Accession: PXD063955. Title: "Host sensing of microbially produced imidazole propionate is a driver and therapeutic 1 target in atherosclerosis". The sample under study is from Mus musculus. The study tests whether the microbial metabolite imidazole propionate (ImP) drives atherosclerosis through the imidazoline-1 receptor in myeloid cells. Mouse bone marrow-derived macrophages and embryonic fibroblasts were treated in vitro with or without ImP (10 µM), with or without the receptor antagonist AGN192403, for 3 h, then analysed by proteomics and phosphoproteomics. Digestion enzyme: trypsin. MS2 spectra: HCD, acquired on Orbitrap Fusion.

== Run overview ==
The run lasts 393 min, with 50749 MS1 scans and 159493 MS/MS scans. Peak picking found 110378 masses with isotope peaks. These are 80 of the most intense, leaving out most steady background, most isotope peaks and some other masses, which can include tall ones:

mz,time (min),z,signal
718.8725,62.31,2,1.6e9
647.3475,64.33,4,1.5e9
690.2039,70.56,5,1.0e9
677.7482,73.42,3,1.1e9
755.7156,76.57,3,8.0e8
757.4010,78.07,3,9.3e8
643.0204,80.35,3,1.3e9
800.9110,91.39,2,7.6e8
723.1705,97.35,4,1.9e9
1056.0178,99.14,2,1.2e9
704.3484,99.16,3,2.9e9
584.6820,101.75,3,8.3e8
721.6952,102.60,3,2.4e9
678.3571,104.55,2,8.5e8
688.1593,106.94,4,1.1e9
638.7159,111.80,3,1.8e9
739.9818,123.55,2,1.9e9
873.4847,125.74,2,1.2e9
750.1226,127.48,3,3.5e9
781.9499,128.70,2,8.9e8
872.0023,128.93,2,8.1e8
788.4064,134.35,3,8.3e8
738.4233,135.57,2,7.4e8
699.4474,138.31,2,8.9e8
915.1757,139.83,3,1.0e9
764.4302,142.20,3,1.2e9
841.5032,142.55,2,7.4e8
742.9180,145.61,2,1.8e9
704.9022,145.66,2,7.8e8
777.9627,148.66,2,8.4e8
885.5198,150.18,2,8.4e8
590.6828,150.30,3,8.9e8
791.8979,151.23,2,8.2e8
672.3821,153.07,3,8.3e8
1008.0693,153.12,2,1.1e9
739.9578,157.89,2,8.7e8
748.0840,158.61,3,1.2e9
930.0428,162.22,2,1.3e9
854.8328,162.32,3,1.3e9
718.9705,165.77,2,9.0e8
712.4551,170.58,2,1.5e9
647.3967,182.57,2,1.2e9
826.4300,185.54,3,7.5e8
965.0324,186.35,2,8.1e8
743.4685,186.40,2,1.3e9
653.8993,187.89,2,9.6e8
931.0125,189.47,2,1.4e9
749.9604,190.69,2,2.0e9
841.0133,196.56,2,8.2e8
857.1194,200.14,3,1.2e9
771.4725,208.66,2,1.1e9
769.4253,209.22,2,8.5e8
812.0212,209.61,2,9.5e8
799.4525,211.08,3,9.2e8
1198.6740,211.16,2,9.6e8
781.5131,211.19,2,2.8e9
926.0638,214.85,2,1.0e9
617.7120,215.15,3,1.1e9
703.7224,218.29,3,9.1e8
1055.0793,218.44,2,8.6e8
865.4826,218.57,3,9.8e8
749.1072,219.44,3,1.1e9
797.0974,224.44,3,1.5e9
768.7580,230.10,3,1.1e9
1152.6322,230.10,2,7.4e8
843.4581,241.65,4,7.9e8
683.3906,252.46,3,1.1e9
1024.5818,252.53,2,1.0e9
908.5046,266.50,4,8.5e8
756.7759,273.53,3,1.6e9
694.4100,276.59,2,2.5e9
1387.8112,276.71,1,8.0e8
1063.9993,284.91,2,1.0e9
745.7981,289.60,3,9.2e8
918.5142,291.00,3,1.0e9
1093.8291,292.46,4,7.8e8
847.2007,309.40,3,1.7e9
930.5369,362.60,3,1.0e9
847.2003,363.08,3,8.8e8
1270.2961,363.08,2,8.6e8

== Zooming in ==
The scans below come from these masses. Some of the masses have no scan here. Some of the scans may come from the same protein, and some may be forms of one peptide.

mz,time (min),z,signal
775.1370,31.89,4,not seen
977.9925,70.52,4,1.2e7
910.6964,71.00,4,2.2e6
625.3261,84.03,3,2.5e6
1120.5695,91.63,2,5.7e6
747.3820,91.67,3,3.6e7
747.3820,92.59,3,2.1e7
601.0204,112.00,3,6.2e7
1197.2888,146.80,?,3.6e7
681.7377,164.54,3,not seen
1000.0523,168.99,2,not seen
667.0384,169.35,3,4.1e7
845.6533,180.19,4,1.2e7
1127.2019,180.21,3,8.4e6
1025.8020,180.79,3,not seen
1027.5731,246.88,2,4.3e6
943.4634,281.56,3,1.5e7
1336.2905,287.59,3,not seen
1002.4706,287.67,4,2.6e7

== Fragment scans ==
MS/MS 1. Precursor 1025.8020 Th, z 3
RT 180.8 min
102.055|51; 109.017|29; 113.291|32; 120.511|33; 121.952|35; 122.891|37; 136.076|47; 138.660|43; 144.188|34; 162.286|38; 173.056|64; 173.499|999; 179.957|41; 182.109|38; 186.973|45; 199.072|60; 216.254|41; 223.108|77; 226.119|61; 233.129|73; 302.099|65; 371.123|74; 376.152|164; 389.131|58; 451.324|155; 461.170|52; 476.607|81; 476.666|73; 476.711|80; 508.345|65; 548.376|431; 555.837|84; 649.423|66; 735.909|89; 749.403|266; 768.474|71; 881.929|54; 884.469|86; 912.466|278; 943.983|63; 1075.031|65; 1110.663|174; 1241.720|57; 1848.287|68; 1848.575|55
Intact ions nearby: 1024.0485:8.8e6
Ion assignments:
ion	m/z
immonium E	102.055
immonium Y	136.076
b2	173.056
b3	302.099
b4-18	371.123
internal-YDP	376.152
b4	389.131
y1	451.324
y2	548.376
y7^2+	555.837
y3	649.423
y10^2+	735.909
y4-18	768.474
y14^2+	943.983
y16^2+	1075.031
y7	1110.663
ID: DGESYDPYDFSEAETQMPQVHTPK[TMTpro]
Match probability: 90%
From: DNA replication licensing factor MCM3 (Mcm3, P25206)

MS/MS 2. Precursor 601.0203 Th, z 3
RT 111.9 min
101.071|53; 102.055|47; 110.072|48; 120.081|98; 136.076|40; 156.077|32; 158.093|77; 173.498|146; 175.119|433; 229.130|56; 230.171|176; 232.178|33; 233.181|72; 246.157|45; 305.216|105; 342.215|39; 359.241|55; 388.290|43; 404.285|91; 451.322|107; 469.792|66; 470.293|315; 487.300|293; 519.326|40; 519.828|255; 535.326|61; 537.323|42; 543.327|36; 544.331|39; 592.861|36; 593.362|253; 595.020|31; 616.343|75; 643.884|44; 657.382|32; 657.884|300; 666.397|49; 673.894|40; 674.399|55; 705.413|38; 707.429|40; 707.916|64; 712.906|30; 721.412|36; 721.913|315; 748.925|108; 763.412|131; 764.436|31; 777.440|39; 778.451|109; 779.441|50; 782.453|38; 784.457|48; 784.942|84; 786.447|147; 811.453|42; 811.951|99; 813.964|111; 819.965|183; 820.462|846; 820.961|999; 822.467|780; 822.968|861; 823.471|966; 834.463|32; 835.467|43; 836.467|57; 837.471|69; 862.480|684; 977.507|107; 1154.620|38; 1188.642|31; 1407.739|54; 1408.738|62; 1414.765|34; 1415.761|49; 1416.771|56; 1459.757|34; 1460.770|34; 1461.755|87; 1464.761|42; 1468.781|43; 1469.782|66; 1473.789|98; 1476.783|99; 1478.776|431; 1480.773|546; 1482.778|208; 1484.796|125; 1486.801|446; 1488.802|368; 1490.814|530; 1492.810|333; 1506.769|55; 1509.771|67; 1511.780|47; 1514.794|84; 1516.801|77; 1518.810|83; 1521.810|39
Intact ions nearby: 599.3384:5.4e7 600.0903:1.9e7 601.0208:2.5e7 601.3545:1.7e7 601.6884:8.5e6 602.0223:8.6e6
Ion assignments:
ion	m/z
immonium Q	101.071
immonium E	102.055
immonium F	120.081
y1-17	158.093
y1	175.119
y2-17	229.130
y2	246.157
tag ion	305.216
y3-17	342.215
y3	359.241
b3^2+	470.293
y4	487.300
b4^2+	519.828
b5^2+	593.362
prec-18^3+	595.020
y5	616.343
b6^2+	657.884
y9^2+	705.413
b7-18^2+	712.906
b7^2+	721.913
y6	763.412
b8^2+	778.451
y7	862.480
y8	977.507
ID: [TMTpro]-SK[TMTpro]DVFEQLAR
Match probability: 99%
From: DNA replication licensing factor MCM3 (Mcm3, P25206)

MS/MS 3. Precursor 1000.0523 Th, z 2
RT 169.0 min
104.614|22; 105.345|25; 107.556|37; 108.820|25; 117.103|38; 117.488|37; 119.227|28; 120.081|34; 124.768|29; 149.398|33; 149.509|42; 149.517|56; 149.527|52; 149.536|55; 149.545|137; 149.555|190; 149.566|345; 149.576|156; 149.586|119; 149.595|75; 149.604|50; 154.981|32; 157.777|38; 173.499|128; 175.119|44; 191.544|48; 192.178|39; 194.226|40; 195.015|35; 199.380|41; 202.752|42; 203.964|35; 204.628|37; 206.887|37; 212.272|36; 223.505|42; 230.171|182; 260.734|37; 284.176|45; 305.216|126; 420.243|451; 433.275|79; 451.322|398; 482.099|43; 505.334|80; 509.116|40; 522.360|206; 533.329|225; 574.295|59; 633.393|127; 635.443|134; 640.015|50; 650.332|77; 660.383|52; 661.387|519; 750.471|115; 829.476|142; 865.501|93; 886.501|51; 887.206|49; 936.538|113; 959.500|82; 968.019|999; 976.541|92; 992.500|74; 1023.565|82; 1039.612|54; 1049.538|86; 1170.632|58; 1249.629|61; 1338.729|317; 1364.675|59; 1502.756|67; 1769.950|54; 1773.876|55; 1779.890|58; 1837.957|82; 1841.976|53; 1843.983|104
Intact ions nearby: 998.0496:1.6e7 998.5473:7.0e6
Ion assignments:
ion	m/z
immonium F	120.081
tag ion	305.216
b1	420.243
y1	451.322
a2	505.334
y2	522.360
b2	533.329
a3	633.393
y3	635.443
b3	661.387
y4	750.471
b5	829.476
y5	865.501
y6	936.538
b6	976.541
y7	1023.565
y8	1170.632
y10	1338.729
b10	1364.675
ID: [TMTpro]-DIQPAFSADDIAK[TMTpro]
Match probability: 99%
From: DNA replication licensing factor MCM3 (Mcm3, P25206)

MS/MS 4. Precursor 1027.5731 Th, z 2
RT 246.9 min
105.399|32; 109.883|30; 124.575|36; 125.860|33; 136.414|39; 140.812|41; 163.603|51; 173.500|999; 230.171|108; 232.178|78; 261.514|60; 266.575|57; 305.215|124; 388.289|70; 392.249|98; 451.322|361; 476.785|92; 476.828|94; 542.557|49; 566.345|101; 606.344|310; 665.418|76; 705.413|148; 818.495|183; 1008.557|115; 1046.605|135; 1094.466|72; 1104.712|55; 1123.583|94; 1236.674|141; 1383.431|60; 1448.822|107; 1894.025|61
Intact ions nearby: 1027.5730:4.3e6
Ion assignments:
ion	m/z
tag ion	305.215
b1	392.249
y1	451.322
y2	566.345
b3	606.344
y3	665.418
b4	705.413
b5	818.495
y6	1008.557
b7	1046.605
y7	1123.583
y8	1236.674
y10	1448.822
ID: [TMTpro]-SVDVILDDDLVDK[TMTpro]
Match probability: 90%
From: DNA replication licensing factor MCM3 (Mcm3, P25206)

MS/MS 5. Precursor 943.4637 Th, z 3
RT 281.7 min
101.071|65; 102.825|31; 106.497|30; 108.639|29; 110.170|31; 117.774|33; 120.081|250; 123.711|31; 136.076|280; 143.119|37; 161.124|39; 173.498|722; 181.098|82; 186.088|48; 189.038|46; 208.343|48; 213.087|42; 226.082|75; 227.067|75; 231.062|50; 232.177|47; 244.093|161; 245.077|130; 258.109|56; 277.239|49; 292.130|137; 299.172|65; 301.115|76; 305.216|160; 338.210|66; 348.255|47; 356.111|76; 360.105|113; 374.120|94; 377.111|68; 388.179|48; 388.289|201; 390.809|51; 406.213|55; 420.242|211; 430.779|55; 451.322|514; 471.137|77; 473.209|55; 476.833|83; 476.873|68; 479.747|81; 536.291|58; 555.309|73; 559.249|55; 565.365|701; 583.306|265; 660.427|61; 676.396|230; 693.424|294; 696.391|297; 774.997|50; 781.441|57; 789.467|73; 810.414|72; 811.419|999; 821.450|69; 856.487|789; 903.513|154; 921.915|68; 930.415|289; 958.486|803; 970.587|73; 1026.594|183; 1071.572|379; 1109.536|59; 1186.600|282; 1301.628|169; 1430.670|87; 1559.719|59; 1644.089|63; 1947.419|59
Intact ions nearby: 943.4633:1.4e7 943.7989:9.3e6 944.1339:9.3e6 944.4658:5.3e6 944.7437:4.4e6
Ion assignments:
ion	m/z
immonium Q	101.071
immonium F	120.081
immonium Y	136.076
internal-QG	186.088
internal-DE-18	227.067
internal-DD	231.062
internal-DQ	244.093
internal-DE	245.077
internal-YQ	292.130
internal-QGI	299.172
internal-DQG	301.115
tag ion	305.216
internal-DEE-18	356.111
internal-DDE	360.105
internal-DEE	374.120
b1	420.242
y1	451.322
a2	555.309
y2	565.365
b2	583.306
y3-17	676.396
y3	693.424
b3	696.391
b4	811.419
y4	856.487
b5	958.486
y6	1026.594
b6	1071.572
b7	1186.600
b8	1301.628
b9	1430.670
b10	1559.719
ID: [TMTpro]-DYLDFLDDEEDQGIYQNK[TMTpro]
Match probability: 99%
From: DNA replication licensing factor MCM3 (Mcm3, P25206)

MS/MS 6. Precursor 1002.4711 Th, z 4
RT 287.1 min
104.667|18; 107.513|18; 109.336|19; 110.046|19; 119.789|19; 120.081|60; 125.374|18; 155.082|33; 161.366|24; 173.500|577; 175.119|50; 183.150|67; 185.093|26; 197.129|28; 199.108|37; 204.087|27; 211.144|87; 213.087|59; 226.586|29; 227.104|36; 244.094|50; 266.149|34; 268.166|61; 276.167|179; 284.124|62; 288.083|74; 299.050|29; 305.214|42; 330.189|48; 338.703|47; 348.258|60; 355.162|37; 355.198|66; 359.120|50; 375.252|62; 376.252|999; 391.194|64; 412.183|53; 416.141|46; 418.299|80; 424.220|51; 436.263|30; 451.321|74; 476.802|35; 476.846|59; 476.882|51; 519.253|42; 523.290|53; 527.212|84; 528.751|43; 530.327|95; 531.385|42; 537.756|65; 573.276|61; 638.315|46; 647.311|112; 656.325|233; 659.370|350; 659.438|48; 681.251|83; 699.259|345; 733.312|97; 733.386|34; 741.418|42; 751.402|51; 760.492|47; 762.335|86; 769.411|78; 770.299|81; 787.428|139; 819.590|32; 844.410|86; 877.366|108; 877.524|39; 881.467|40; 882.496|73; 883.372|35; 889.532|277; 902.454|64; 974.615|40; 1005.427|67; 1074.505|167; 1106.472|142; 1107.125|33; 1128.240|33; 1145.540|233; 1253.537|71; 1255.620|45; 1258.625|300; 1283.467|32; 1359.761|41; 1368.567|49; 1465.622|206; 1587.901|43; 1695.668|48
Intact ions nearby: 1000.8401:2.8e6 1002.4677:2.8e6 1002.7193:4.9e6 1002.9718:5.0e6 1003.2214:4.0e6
Ion assignments:
ion	m/z
immonium F	120.081
internal-PG	155.082
y1	175.119
internal-LP-28	183.150
internal-DP-28	185.093
internal-LP	211.144
internal-DP	213.087
internal-QD	244.094
internal-PLG	268.166
y2	276.167
internal-PGE	284.124
internal-DGD	288.083
tag ion	305.214
a1	348.258
internal-PLGS	355.198
internal-QDD	359.120
b1	376.252
y3	391.194
internal-PGEQ	412.183
internal-QDGD	416.141
y4	519.253
internal-PGEQD	527.212
b3	530.327
y5	647.311
b4	659.370
y12^2+	733.312
y6	762.335
b5-18	769.411
b5	787.428
y7	877.366
b6	902.454
y8	1005.427
b8	1074.505
y9	1106.472
b9	1145.540
y10	1253.537
b10	1258.625
y11	1368.567
y12	1465.622
y14	1695.668
ID: [TMTpro]-APGEQDGDALPLGSSVDILATDDPDFTQDDQQDTR
Match probability: 99%
From: DNA replication licensing factor MCM3 (Mcm3, P25206)

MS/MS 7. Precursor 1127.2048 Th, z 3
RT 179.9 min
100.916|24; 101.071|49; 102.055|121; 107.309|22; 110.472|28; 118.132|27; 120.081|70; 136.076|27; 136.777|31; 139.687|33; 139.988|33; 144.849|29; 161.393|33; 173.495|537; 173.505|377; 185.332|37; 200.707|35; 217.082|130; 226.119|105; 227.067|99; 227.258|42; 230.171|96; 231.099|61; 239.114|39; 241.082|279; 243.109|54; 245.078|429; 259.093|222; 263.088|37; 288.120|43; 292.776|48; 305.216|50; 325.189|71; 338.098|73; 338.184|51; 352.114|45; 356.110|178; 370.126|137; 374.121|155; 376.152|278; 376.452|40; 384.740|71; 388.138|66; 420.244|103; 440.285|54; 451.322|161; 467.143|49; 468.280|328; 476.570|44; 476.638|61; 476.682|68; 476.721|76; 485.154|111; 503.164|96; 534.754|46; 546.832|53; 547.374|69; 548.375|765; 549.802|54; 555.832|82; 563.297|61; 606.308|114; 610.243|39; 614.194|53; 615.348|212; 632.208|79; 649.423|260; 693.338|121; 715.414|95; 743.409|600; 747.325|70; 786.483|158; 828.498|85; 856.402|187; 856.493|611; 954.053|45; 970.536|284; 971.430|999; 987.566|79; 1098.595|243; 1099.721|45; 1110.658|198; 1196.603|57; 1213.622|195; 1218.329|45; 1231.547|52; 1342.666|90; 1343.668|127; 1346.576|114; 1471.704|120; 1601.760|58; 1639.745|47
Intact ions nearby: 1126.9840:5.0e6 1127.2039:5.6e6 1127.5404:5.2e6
Relative to scan 1, this peptide measures about 304.21 Da heavier. Shared peaks include that scan's y1, y2, y3, y7 and y7^2+. Shifted by that mass: scan 1's b3 to 606.308, b4 to 693.338.
Ion assignments:
ion	m/z
immonium Q	101.071
immonium E	102.055
immonium F	120.081
immonium Y	136.076
internal-SEA	288.120
tag ion	305.216
internal-PQV	325.189
internal-VHT	338.184
internal-YDP	376.152
y4-18^2+	384.740
b1	420.244
y1	451.322
y7-18^2+	546.832
y2	548.375
y7^2+	555.832
internal-PQVHT	563.297
b3	606.308
y3	649.423
b4	693.338
y4	786.483
b5	856.402
b6	971.430
y7	1110.658
b8	1231.547
b9	1346.576
ID: [TMTpro]-DGESYDPYDFSEAETQMPQVHTPK[TMTpro]
Match probability: 99%
From: DNA replication licensing factor MCM3 (Mcm3, P25206)

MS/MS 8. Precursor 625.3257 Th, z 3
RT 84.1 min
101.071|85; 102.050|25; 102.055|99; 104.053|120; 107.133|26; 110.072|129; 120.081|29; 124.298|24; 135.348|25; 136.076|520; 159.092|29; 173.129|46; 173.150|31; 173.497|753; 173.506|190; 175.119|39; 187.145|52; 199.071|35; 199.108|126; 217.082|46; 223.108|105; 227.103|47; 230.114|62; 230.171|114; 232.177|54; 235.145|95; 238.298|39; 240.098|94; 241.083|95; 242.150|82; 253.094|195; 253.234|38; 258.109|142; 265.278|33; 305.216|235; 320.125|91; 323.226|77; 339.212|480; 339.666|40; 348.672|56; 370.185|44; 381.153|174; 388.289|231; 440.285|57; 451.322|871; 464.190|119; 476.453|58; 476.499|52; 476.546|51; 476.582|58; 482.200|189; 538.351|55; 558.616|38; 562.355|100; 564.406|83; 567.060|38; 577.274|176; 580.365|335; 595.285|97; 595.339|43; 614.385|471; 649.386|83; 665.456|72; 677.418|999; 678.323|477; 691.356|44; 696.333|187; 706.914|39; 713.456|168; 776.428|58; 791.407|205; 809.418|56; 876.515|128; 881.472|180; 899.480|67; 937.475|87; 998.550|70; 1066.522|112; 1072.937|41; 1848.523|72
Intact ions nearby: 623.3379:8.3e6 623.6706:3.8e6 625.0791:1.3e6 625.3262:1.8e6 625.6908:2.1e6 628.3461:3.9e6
Ion assignments:
ion	m/z
immonium Q	101.071
immonium E	102.055
immonium M	104.053
immonium H	110.072
internal-PE-28	199.108
internal-PE	227.103
internal-QT	230.114
internal-QE-18	240.098
internal-IQ	242.150
b2	253.094
internal-QE	258.109
tag ion	305.216
y3^2+	339.212
b6-18^2+	339.666
b6^2+	348.672
b3	381.153
y1	451.322
b4-18	464.190
b4	482.200
y2-18	562.355
b5-18	577.274
y2	580.365
b5	595.285
y3	677.418
b6-18	678.323
b6	696.333
b7-18	791.407
b7	809.418
b8	937.475
b9	1066.522
ID: DHQTITIQEMPEK[TMTpro]
Match probability: 99%
From: DNA replication licensing factor MCM3 (Mcm3, P25206)

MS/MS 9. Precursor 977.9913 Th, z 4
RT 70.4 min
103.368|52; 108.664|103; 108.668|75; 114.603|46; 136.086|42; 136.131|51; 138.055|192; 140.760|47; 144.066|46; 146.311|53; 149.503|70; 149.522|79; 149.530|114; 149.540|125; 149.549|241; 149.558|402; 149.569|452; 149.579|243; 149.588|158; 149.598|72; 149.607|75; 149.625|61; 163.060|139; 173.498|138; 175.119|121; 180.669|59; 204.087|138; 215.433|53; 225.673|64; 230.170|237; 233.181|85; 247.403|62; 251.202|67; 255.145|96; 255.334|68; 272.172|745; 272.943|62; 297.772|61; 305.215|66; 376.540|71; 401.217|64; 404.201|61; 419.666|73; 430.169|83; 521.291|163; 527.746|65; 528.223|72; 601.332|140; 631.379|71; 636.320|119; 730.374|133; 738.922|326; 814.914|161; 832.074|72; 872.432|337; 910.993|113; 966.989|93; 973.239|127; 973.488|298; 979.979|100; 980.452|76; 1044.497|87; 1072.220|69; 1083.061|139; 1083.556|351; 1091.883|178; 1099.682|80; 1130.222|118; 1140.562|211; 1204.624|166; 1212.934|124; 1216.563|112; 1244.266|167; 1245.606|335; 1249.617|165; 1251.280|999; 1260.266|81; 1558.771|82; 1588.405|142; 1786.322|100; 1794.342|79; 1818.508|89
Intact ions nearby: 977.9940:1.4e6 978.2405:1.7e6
Ion assignments:
ion	m/z
y1	175.119
y2-17	255.145
y2	272.172
tag ion	305.215
y3	401.217
b2	521.291
y5	601.332
y8^2+	631.379
b3	636.320
y6	730.374
y10^2+	738.922
b9^2+	814.914
b10^2+	872.432
y13^2+	910.993
y14-17^2+	966.989
prec-18^4+	973.239
prec-17^4+	973.488
b12^2+	979.979
b6	980.452
b13^2+	1044.497
y16^2+	1083.061
y16^2+ 13C	1083.556
y17^2+	1140.562
b24^3+	1212.934
b16^2+	1216.563
ID: [TMTpro]-TDDSQEK[TMTpro]TDDSQETQDSQK[TMTpro]VELSEPR picked at isotope +1
Match probability: 99%
From: DNA replication licensing factor MCM3 (Mcm3, P25206)

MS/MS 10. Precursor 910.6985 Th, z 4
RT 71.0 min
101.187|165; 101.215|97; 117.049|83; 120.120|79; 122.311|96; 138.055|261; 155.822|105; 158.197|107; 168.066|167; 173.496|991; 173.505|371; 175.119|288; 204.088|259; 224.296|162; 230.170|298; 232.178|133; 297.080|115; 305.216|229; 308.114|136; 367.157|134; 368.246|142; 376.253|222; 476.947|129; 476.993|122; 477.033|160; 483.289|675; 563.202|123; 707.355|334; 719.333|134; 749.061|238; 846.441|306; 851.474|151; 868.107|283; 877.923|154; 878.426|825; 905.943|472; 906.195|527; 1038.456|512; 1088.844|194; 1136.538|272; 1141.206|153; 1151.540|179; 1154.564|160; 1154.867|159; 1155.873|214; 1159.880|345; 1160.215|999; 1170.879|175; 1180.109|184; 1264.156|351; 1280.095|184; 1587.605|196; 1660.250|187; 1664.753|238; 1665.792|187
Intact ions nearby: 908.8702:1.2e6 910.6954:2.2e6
Ion assignments:
ion	m/z
y1	175.119
tag ion	305.216
y3^2+	368.246
b1	376.253
y5^2+	483.289
b4	707.355
prec-18^4+	905.943
prec-17^4+	906.195
b7	1038.456
b8	1151.540
y14^2+	1180.109
b17^2+	1280.095
ID: [TMTpro]-ASEDESDLEDEEEK[TMTpro]SQEDTEQK[TMTpro]R picked at isotope +1
Match probability: 90%
From: DNA replication licensing factor MCM3 (Mcm3, P25206)

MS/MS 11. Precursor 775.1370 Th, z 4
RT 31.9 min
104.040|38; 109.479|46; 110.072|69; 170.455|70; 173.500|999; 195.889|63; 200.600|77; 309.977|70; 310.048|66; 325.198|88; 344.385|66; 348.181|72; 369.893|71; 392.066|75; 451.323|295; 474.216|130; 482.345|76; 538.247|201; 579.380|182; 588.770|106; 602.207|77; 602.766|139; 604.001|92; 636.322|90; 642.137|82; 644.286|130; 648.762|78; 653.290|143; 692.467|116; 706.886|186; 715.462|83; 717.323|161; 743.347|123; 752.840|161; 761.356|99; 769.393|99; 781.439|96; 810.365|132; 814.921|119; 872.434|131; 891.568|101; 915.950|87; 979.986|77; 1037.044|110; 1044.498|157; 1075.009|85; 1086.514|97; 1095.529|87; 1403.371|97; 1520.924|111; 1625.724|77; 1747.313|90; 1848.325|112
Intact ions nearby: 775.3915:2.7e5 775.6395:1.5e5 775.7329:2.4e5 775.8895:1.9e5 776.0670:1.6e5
Ion assignments:
ion	m/z
y3-17^2+	325.198
y1	451.323
y2	579.380
b3	636.322
b7^2+	706.886
y4	781.439
b9^2+	814.921
b10^2+	872.434
b11^2+	915.950
b12^2+	979.986
b13^2+	1044.498
b14-17^2+	1086.514
ID: [TMTpro]-TDDSQEK[TMTpro]TDDSQETQDSQK[TMTpro]
Match probability: 99%
From: DNA replication licensing factor MCM3 (Mcm3, P25206)

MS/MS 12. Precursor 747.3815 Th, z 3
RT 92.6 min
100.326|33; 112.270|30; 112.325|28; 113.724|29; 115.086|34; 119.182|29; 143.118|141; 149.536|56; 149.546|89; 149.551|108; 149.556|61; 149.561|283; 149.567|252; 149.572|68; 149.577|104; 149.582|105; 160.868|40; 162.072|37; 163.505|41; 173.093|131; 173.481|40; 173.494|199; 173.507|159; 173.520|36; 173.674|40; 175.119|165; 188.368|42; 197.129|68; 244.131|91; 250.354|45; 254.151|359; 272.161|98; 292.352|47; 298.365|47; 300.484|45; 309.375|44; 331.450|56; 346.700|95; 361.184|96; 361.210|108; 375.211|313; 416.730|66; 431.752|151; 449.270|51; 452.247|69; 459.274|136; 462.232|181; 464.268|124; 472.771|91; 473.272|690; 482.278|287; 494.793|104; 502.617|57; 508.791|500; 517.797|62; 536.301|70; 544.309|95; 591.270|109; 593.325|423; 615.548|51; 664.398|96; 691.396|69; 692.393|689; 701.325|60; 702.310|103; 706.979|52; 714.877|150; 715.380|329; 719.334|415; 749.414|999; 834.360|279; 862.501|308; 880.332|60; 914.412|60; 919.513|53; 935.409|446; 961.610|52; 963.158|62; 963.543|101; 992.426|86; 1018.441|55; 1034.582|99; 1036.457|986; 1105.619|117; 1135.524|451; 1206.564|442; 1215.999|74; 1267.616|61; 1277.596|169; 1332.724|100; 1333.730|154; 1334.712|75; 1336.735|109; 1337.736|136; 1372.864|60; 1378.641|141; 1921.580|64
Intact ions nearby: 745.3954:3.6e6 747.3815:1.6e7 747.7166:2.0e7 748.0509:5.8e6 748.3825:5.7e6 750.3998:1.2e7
Ion assignments:
ion	m/z
internal-TA	173.093
y1	175.119
internal-SGV	244.131
internal-GLT-18	254.151
internal-GLT	272.161
y3	361.184
b2	449.270
y4	462.232
b3	536.301
y5	591.270
b4	593.325
a5	664.398
b5	692.393
y6-18	701.325
y6-17	702.310
y6	719.334
b6	749.414
y7	834.360
b7	862.501
y8	935.409
b8	963.543
y9-18	1018.441
b9	1034.582
y9	1036.457
b10	1105.619
y10	1135.524
y11	1206.564
y12	1277.596
y13	1378.641
ID: [TMTpro]-GSSGVGLTAAVTTDQETGER
Match probability: 99%
From: DNA replication licensing factor MCM3 (Mcm3, P25206)

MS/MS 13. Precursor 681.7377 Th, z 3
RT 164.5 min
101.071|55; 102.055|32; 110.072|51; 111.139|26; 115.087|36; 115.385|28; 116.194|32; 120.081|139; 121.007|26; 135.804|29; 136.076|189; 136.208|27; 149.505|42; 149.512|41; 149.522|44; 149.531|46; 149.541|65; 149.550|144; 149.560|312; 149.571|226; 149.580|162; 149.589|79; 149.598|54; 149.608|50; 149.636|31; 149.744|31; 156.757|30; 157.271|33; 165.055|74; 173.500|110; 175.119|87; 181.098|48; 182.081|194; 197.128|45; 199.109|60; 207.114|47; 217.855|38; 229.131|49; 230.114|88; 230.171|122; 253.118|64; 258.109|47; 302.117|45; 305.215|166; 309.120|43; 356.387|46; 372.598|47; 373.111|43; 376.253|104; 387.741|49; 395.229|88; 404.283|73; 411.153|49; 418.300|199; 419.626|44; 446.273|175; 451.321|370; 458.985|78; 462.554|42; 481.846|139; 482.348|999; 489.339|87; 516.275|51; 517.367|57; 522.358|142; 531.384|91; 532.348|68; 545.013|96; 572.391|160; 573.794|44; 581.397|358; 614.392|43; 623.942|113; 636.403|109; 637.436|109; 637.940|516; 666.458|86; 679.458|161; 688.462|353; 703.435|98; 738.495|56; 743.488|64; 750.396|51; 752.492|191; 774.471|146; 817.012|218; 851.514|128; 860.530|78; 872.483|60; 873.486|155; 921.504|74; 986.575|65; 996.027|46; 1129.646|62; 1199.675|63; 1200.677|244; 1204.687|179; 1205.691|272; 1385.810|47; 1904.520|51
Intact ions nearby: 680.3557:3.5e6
Ion assignments:
ion	m/z
immonium Q	101.071
immonium E	102.055
immonium Y	136.076
y1	182.081
internal-SAA	230.114
y2	253.118
tag ion	305.215
b1	418.300
b3^2+	482.348
b4-17^2+	522.358
b2	531.384
b5-18^2+	572.391
b5^2+	581.397
b6^2+	637.940
b7-18^2+	679.458
b7^2+	688.462
b8-18^2+	743.488
b8^2+	752.492
b9^2+	817.012
b10^2+	860.530
ID: [TMTpro]-IIK[TMTpro]PTLTQESAAY
Match probability: 99%
From: DNA replication licensing factor MCM3 (Mcm3, P25206)

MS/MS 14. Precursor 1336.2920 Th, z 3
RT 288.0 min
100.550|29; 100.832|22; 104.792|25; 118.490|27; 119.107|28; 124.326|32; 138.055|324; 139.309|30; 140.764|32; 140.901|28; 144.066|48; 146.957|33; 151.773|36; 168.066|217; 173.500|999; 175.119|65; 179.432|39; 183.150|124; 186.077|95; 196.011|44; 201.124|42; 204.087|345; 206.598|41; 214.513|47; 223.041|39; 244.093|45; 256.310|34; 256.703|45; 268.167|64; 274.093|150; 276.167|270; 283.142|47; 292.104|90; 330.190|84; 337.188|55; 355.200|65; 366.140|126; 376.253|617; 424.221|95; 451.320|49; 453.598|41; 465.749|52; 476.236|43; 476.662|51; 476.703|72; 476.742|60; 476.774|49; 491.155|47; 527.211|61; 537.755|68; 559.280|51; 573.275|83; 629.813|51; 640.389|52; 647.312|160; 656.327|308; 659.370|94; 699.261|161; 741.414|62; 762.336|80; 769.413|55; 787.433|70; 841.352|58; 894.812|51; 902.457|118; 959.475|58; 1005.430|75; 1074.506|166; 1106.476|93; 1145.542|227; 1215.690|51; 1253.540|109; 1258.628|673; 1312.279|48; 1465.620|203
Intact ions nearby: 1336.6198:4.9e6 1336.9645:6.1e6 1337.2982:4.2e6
The same neutral mass as scan 6, in a different charge state. Recurring here: scan 6's y1, y2, y5, y6, y8, y9, y10 and y12.
Ion assignments:
ion	m/z
y1	175.119
internal-GDA	244.093
internal-PLG	268.167
y2	276.167
internal-PLGS	355.200
b1	376.253
internal-PGEQD	527.211
y5	647.312
b4	659.370
y6	762.336
b5-18	769.413
b5	787.433
b6	902.457
b7	959.475
y8	1005.430
b8	1074.506
y9	1106.476
b9	1145.542
y10	1253.540
b10	1258.628
y12	1465.620
ID: [TMTpro]-APGEQDGDALPLGSSVDILATDDPDFTQDDQQDTR
Match probability: 90%
From: DNA replication licensing factor MCM3 (Mcm3, P25206)

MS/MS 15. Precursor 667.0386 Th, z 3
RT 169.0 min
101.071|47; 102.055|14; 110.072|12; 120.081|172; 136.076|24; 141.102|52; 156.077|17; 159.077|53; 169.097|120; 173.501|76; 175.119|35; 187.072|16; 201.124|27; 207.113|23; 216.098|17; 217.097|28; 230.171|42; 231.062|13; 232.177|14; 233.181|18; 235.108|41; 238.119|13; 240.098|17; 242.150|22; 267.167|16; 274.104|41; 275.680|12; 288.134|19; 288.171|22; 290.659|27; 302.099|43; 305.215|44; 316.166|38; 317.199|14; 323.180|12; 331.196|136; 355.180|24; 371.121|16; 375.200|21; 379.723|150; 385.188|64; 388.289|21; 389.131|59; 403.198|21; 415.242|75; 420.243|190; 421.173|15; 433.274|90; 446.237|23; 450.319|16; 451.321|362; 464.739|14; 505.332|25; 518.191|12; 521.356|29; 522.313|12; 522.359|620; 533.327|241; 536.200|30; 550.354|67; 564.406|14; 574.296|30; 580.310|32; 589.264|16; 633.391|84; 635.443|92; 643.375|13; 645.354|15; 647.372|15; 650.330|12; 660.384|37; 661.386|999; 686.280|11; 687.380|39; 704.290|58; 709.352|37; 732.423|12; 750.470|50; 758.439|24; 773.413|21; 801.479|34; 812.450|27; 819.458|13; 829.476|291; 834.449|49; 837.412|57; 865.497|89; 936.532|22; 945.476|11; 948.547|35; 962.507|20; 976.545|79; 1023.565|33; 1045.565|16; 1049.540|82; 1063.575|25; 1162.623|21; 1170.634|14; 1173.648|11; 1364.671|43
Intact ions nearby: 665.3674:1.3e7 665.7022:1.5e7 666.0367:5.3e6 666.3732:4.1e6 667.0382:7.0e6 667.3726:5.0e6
Same neutral mass as scan 3, at another charge and at about the same time. Shared peaks include scan 3's y1, y2, y3, y4, y5, y6, y7 and y8.
Ion assignments:
ion	m/z
immonium Q	101.071
immonium F	120.081
internal-PA-28	141.102
internal-SA	159.077
internal-PA	169.097
internal-AD	187.072
internal-FS-28	207.113
internal-FS-18	217.097
internal-DD	231.062
internal-FS	235.108
internal-IQ	242.150
internal-SAD	274.104
internal-ADD	302.099
tag ion	305.215
internal-PAF	316.166
internal-SADD	389.131
internal-PAFS	403.198
b1	420.243
internal-FSAD	421.173
y1	451.321
a2	505.332
y2	522.359
b2	533.327
internal-PAFSAD	589.264
a3	633.391
y3	635.443
b3-18	643.375
b3	661.386
y4	750.470
b4	758.439
a5	801.479
b5-17	812.450
b5	829.476
y5	865.497
y6	936.532
a6	948.547
b6	976.545
y7	1023.565
b7-18	1045.565
b7	1063.575
y8	1170.634
b10	1364.671
ID: [TMTpro]-DIQPAFSADDIAK[TMTpro]
Match probability: 99%
From: DNA replication licensing factor MCM3 (Mcm3, P25206)
Apparently also in the isolation window: [TMTpro]-QM[Oxidation]EQISQFLQAAER, 3+, precursor 667.01. Ions: y1 175.119, y3 375.200, y4 446.237, y5 574.296, b2 580.310, y6 687.380, b3 709.352, y7 834.449, b4 837.412, y8 962.507, y9 1049.540, y10 1162.623

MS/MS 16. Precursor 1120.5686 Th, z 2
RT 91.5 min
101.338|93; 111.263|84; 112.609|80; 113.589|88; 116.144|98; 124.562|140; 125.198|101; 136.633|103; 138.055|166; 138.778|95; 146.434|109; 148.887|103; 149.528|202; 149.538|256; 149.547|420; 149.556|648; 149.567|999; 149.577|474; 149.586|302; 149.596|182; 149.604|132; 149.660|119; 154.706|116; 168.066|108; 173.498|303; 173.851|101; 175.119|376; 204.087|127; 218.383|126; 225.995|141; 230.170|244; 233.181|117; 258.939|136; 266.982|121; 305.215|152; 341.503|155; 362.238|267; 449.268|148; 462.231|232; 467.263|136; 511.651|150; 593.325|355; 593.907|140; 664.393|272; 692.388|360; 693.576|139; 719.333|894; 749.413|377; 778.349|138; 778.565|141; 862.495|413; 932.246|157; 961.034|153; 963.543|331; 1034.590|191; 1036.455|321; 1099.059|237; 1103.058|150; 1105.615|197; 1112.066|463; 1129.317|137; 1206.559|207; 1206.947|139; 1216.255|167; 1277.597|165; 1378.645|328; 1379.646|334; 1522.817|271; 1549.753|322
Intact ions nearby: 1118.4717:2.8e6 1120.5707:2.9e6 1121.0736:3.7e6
Same neutral mass as scan 12, in a different charge state. Recurring here: that scan's b10, y1, y4, y6, y9, y11, y12 and y13.
Ion assignments:
ion	m/z
y1	175.119
tag ion	305.215
b1	362.238
b2	449.268
y4	462.231
b4	593.325
a5	664.393
b5	692.388
y6	719.333
b6	749.413
b7	862.495
b8	963.543
b9	1034.590
y9	1036.455
b10	1105.615
prec-17^2+	1112.066
y11	1206.559
y12	1277.597
y13	1378.645
y13 13C	1379.646
ID: [TMTpro]-GSSGVGLTAAVTTDQETGER
Match probability: 99%
From: DNA replication licensing factor MCM3 (Mcm3, P25206)

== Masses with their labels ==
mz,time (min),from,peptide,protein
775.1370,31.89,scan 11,[TMTpro]-TDDSQEK[TMTpro]TDDSQETQDSQK[TMTpro],Mcm3
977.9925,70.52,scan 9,[TMTpro]-TDDSQEK[TMTpro]TDDSQETQDSQK[TMTpro]VELSEPR picked at isotope +1,Mcm3
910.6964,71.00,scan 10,[TMTpro]-ASEDESDLEDEEEK[TMTpro]SQEDTEQK[TMTpro]R picked at isotope +1,Mcm3
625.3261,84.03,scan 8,DHQTITIQEMPEK[TMTpro],Mcm3
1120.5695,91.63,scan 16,[TMTpro]-GSSGVGLTAAVTTDQETGER,Mcm3
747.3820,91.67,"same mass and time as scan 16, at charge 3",[TMTpro]-GSSGVGLTAAVTTDQETGER,Mcm3
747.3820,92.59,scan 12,[TMTpro]-GSSGVGLTAAVTTDQETGER,Mcm3
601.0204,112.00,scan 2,[TMTpro]-SK[TMTpro]DVFEQLAR,Mcm3
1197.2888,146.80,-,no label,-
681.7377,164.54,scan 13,[TMTpro]-IIK[TMTpro]PTLTQESAAY,Mcm3
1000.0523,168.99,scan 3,[TMTpro]-DIQPAFSADDIAK[TMTpro],Mcm3
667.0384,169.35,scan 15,[TMTpro]-DIQPAFSADDIAK[TMTpro],Mcm3
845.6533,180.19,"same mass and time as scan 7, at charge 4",[TMTpro]-DGESYDPYDFSEAETQMPQVHTPK[TMTpro],Mcm3
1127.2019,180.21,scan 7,[TMTpro]-DGESYDPYDFSEAETQMPQVHTPK[TMTpro],Mcm3
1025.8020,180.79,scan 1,DGESYDPYDFSEAETQMPQVHTPK[TMTpro],Mcm3
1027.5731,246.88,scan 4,[TMTpro]-SVDVILDDDLVDK[TMTpro],Mcm3
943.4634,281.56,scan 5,[TMTpro]-DYLDFLDDEEDQGIYQNK[TMTpro],Mcm3
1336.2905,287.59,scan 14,[TMTpro]-APGEQDGDALPLGSSVDILATDDPDFTQDDQQDTR,Mcm3
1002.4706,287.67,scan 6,[TMTpro]-APGEQDGDALPLGSSVDILATDDPDFTQDDQQDTR,Mcm3

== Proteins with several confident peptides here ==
- Scans 1, 2, 3, 4, 5, 6, 7, 8, 9, 10, 11, 12, 13, 14, 15 and 16: 12 peptides of DNA replication licensing factor MCM3 (Mcm3, P25206). These scans cover residues 18-35, 195-207, 216-228, 271-283, 292-301, 372-391, 509-543, 577-589, 667-689 and 698-747 of its 812 residues.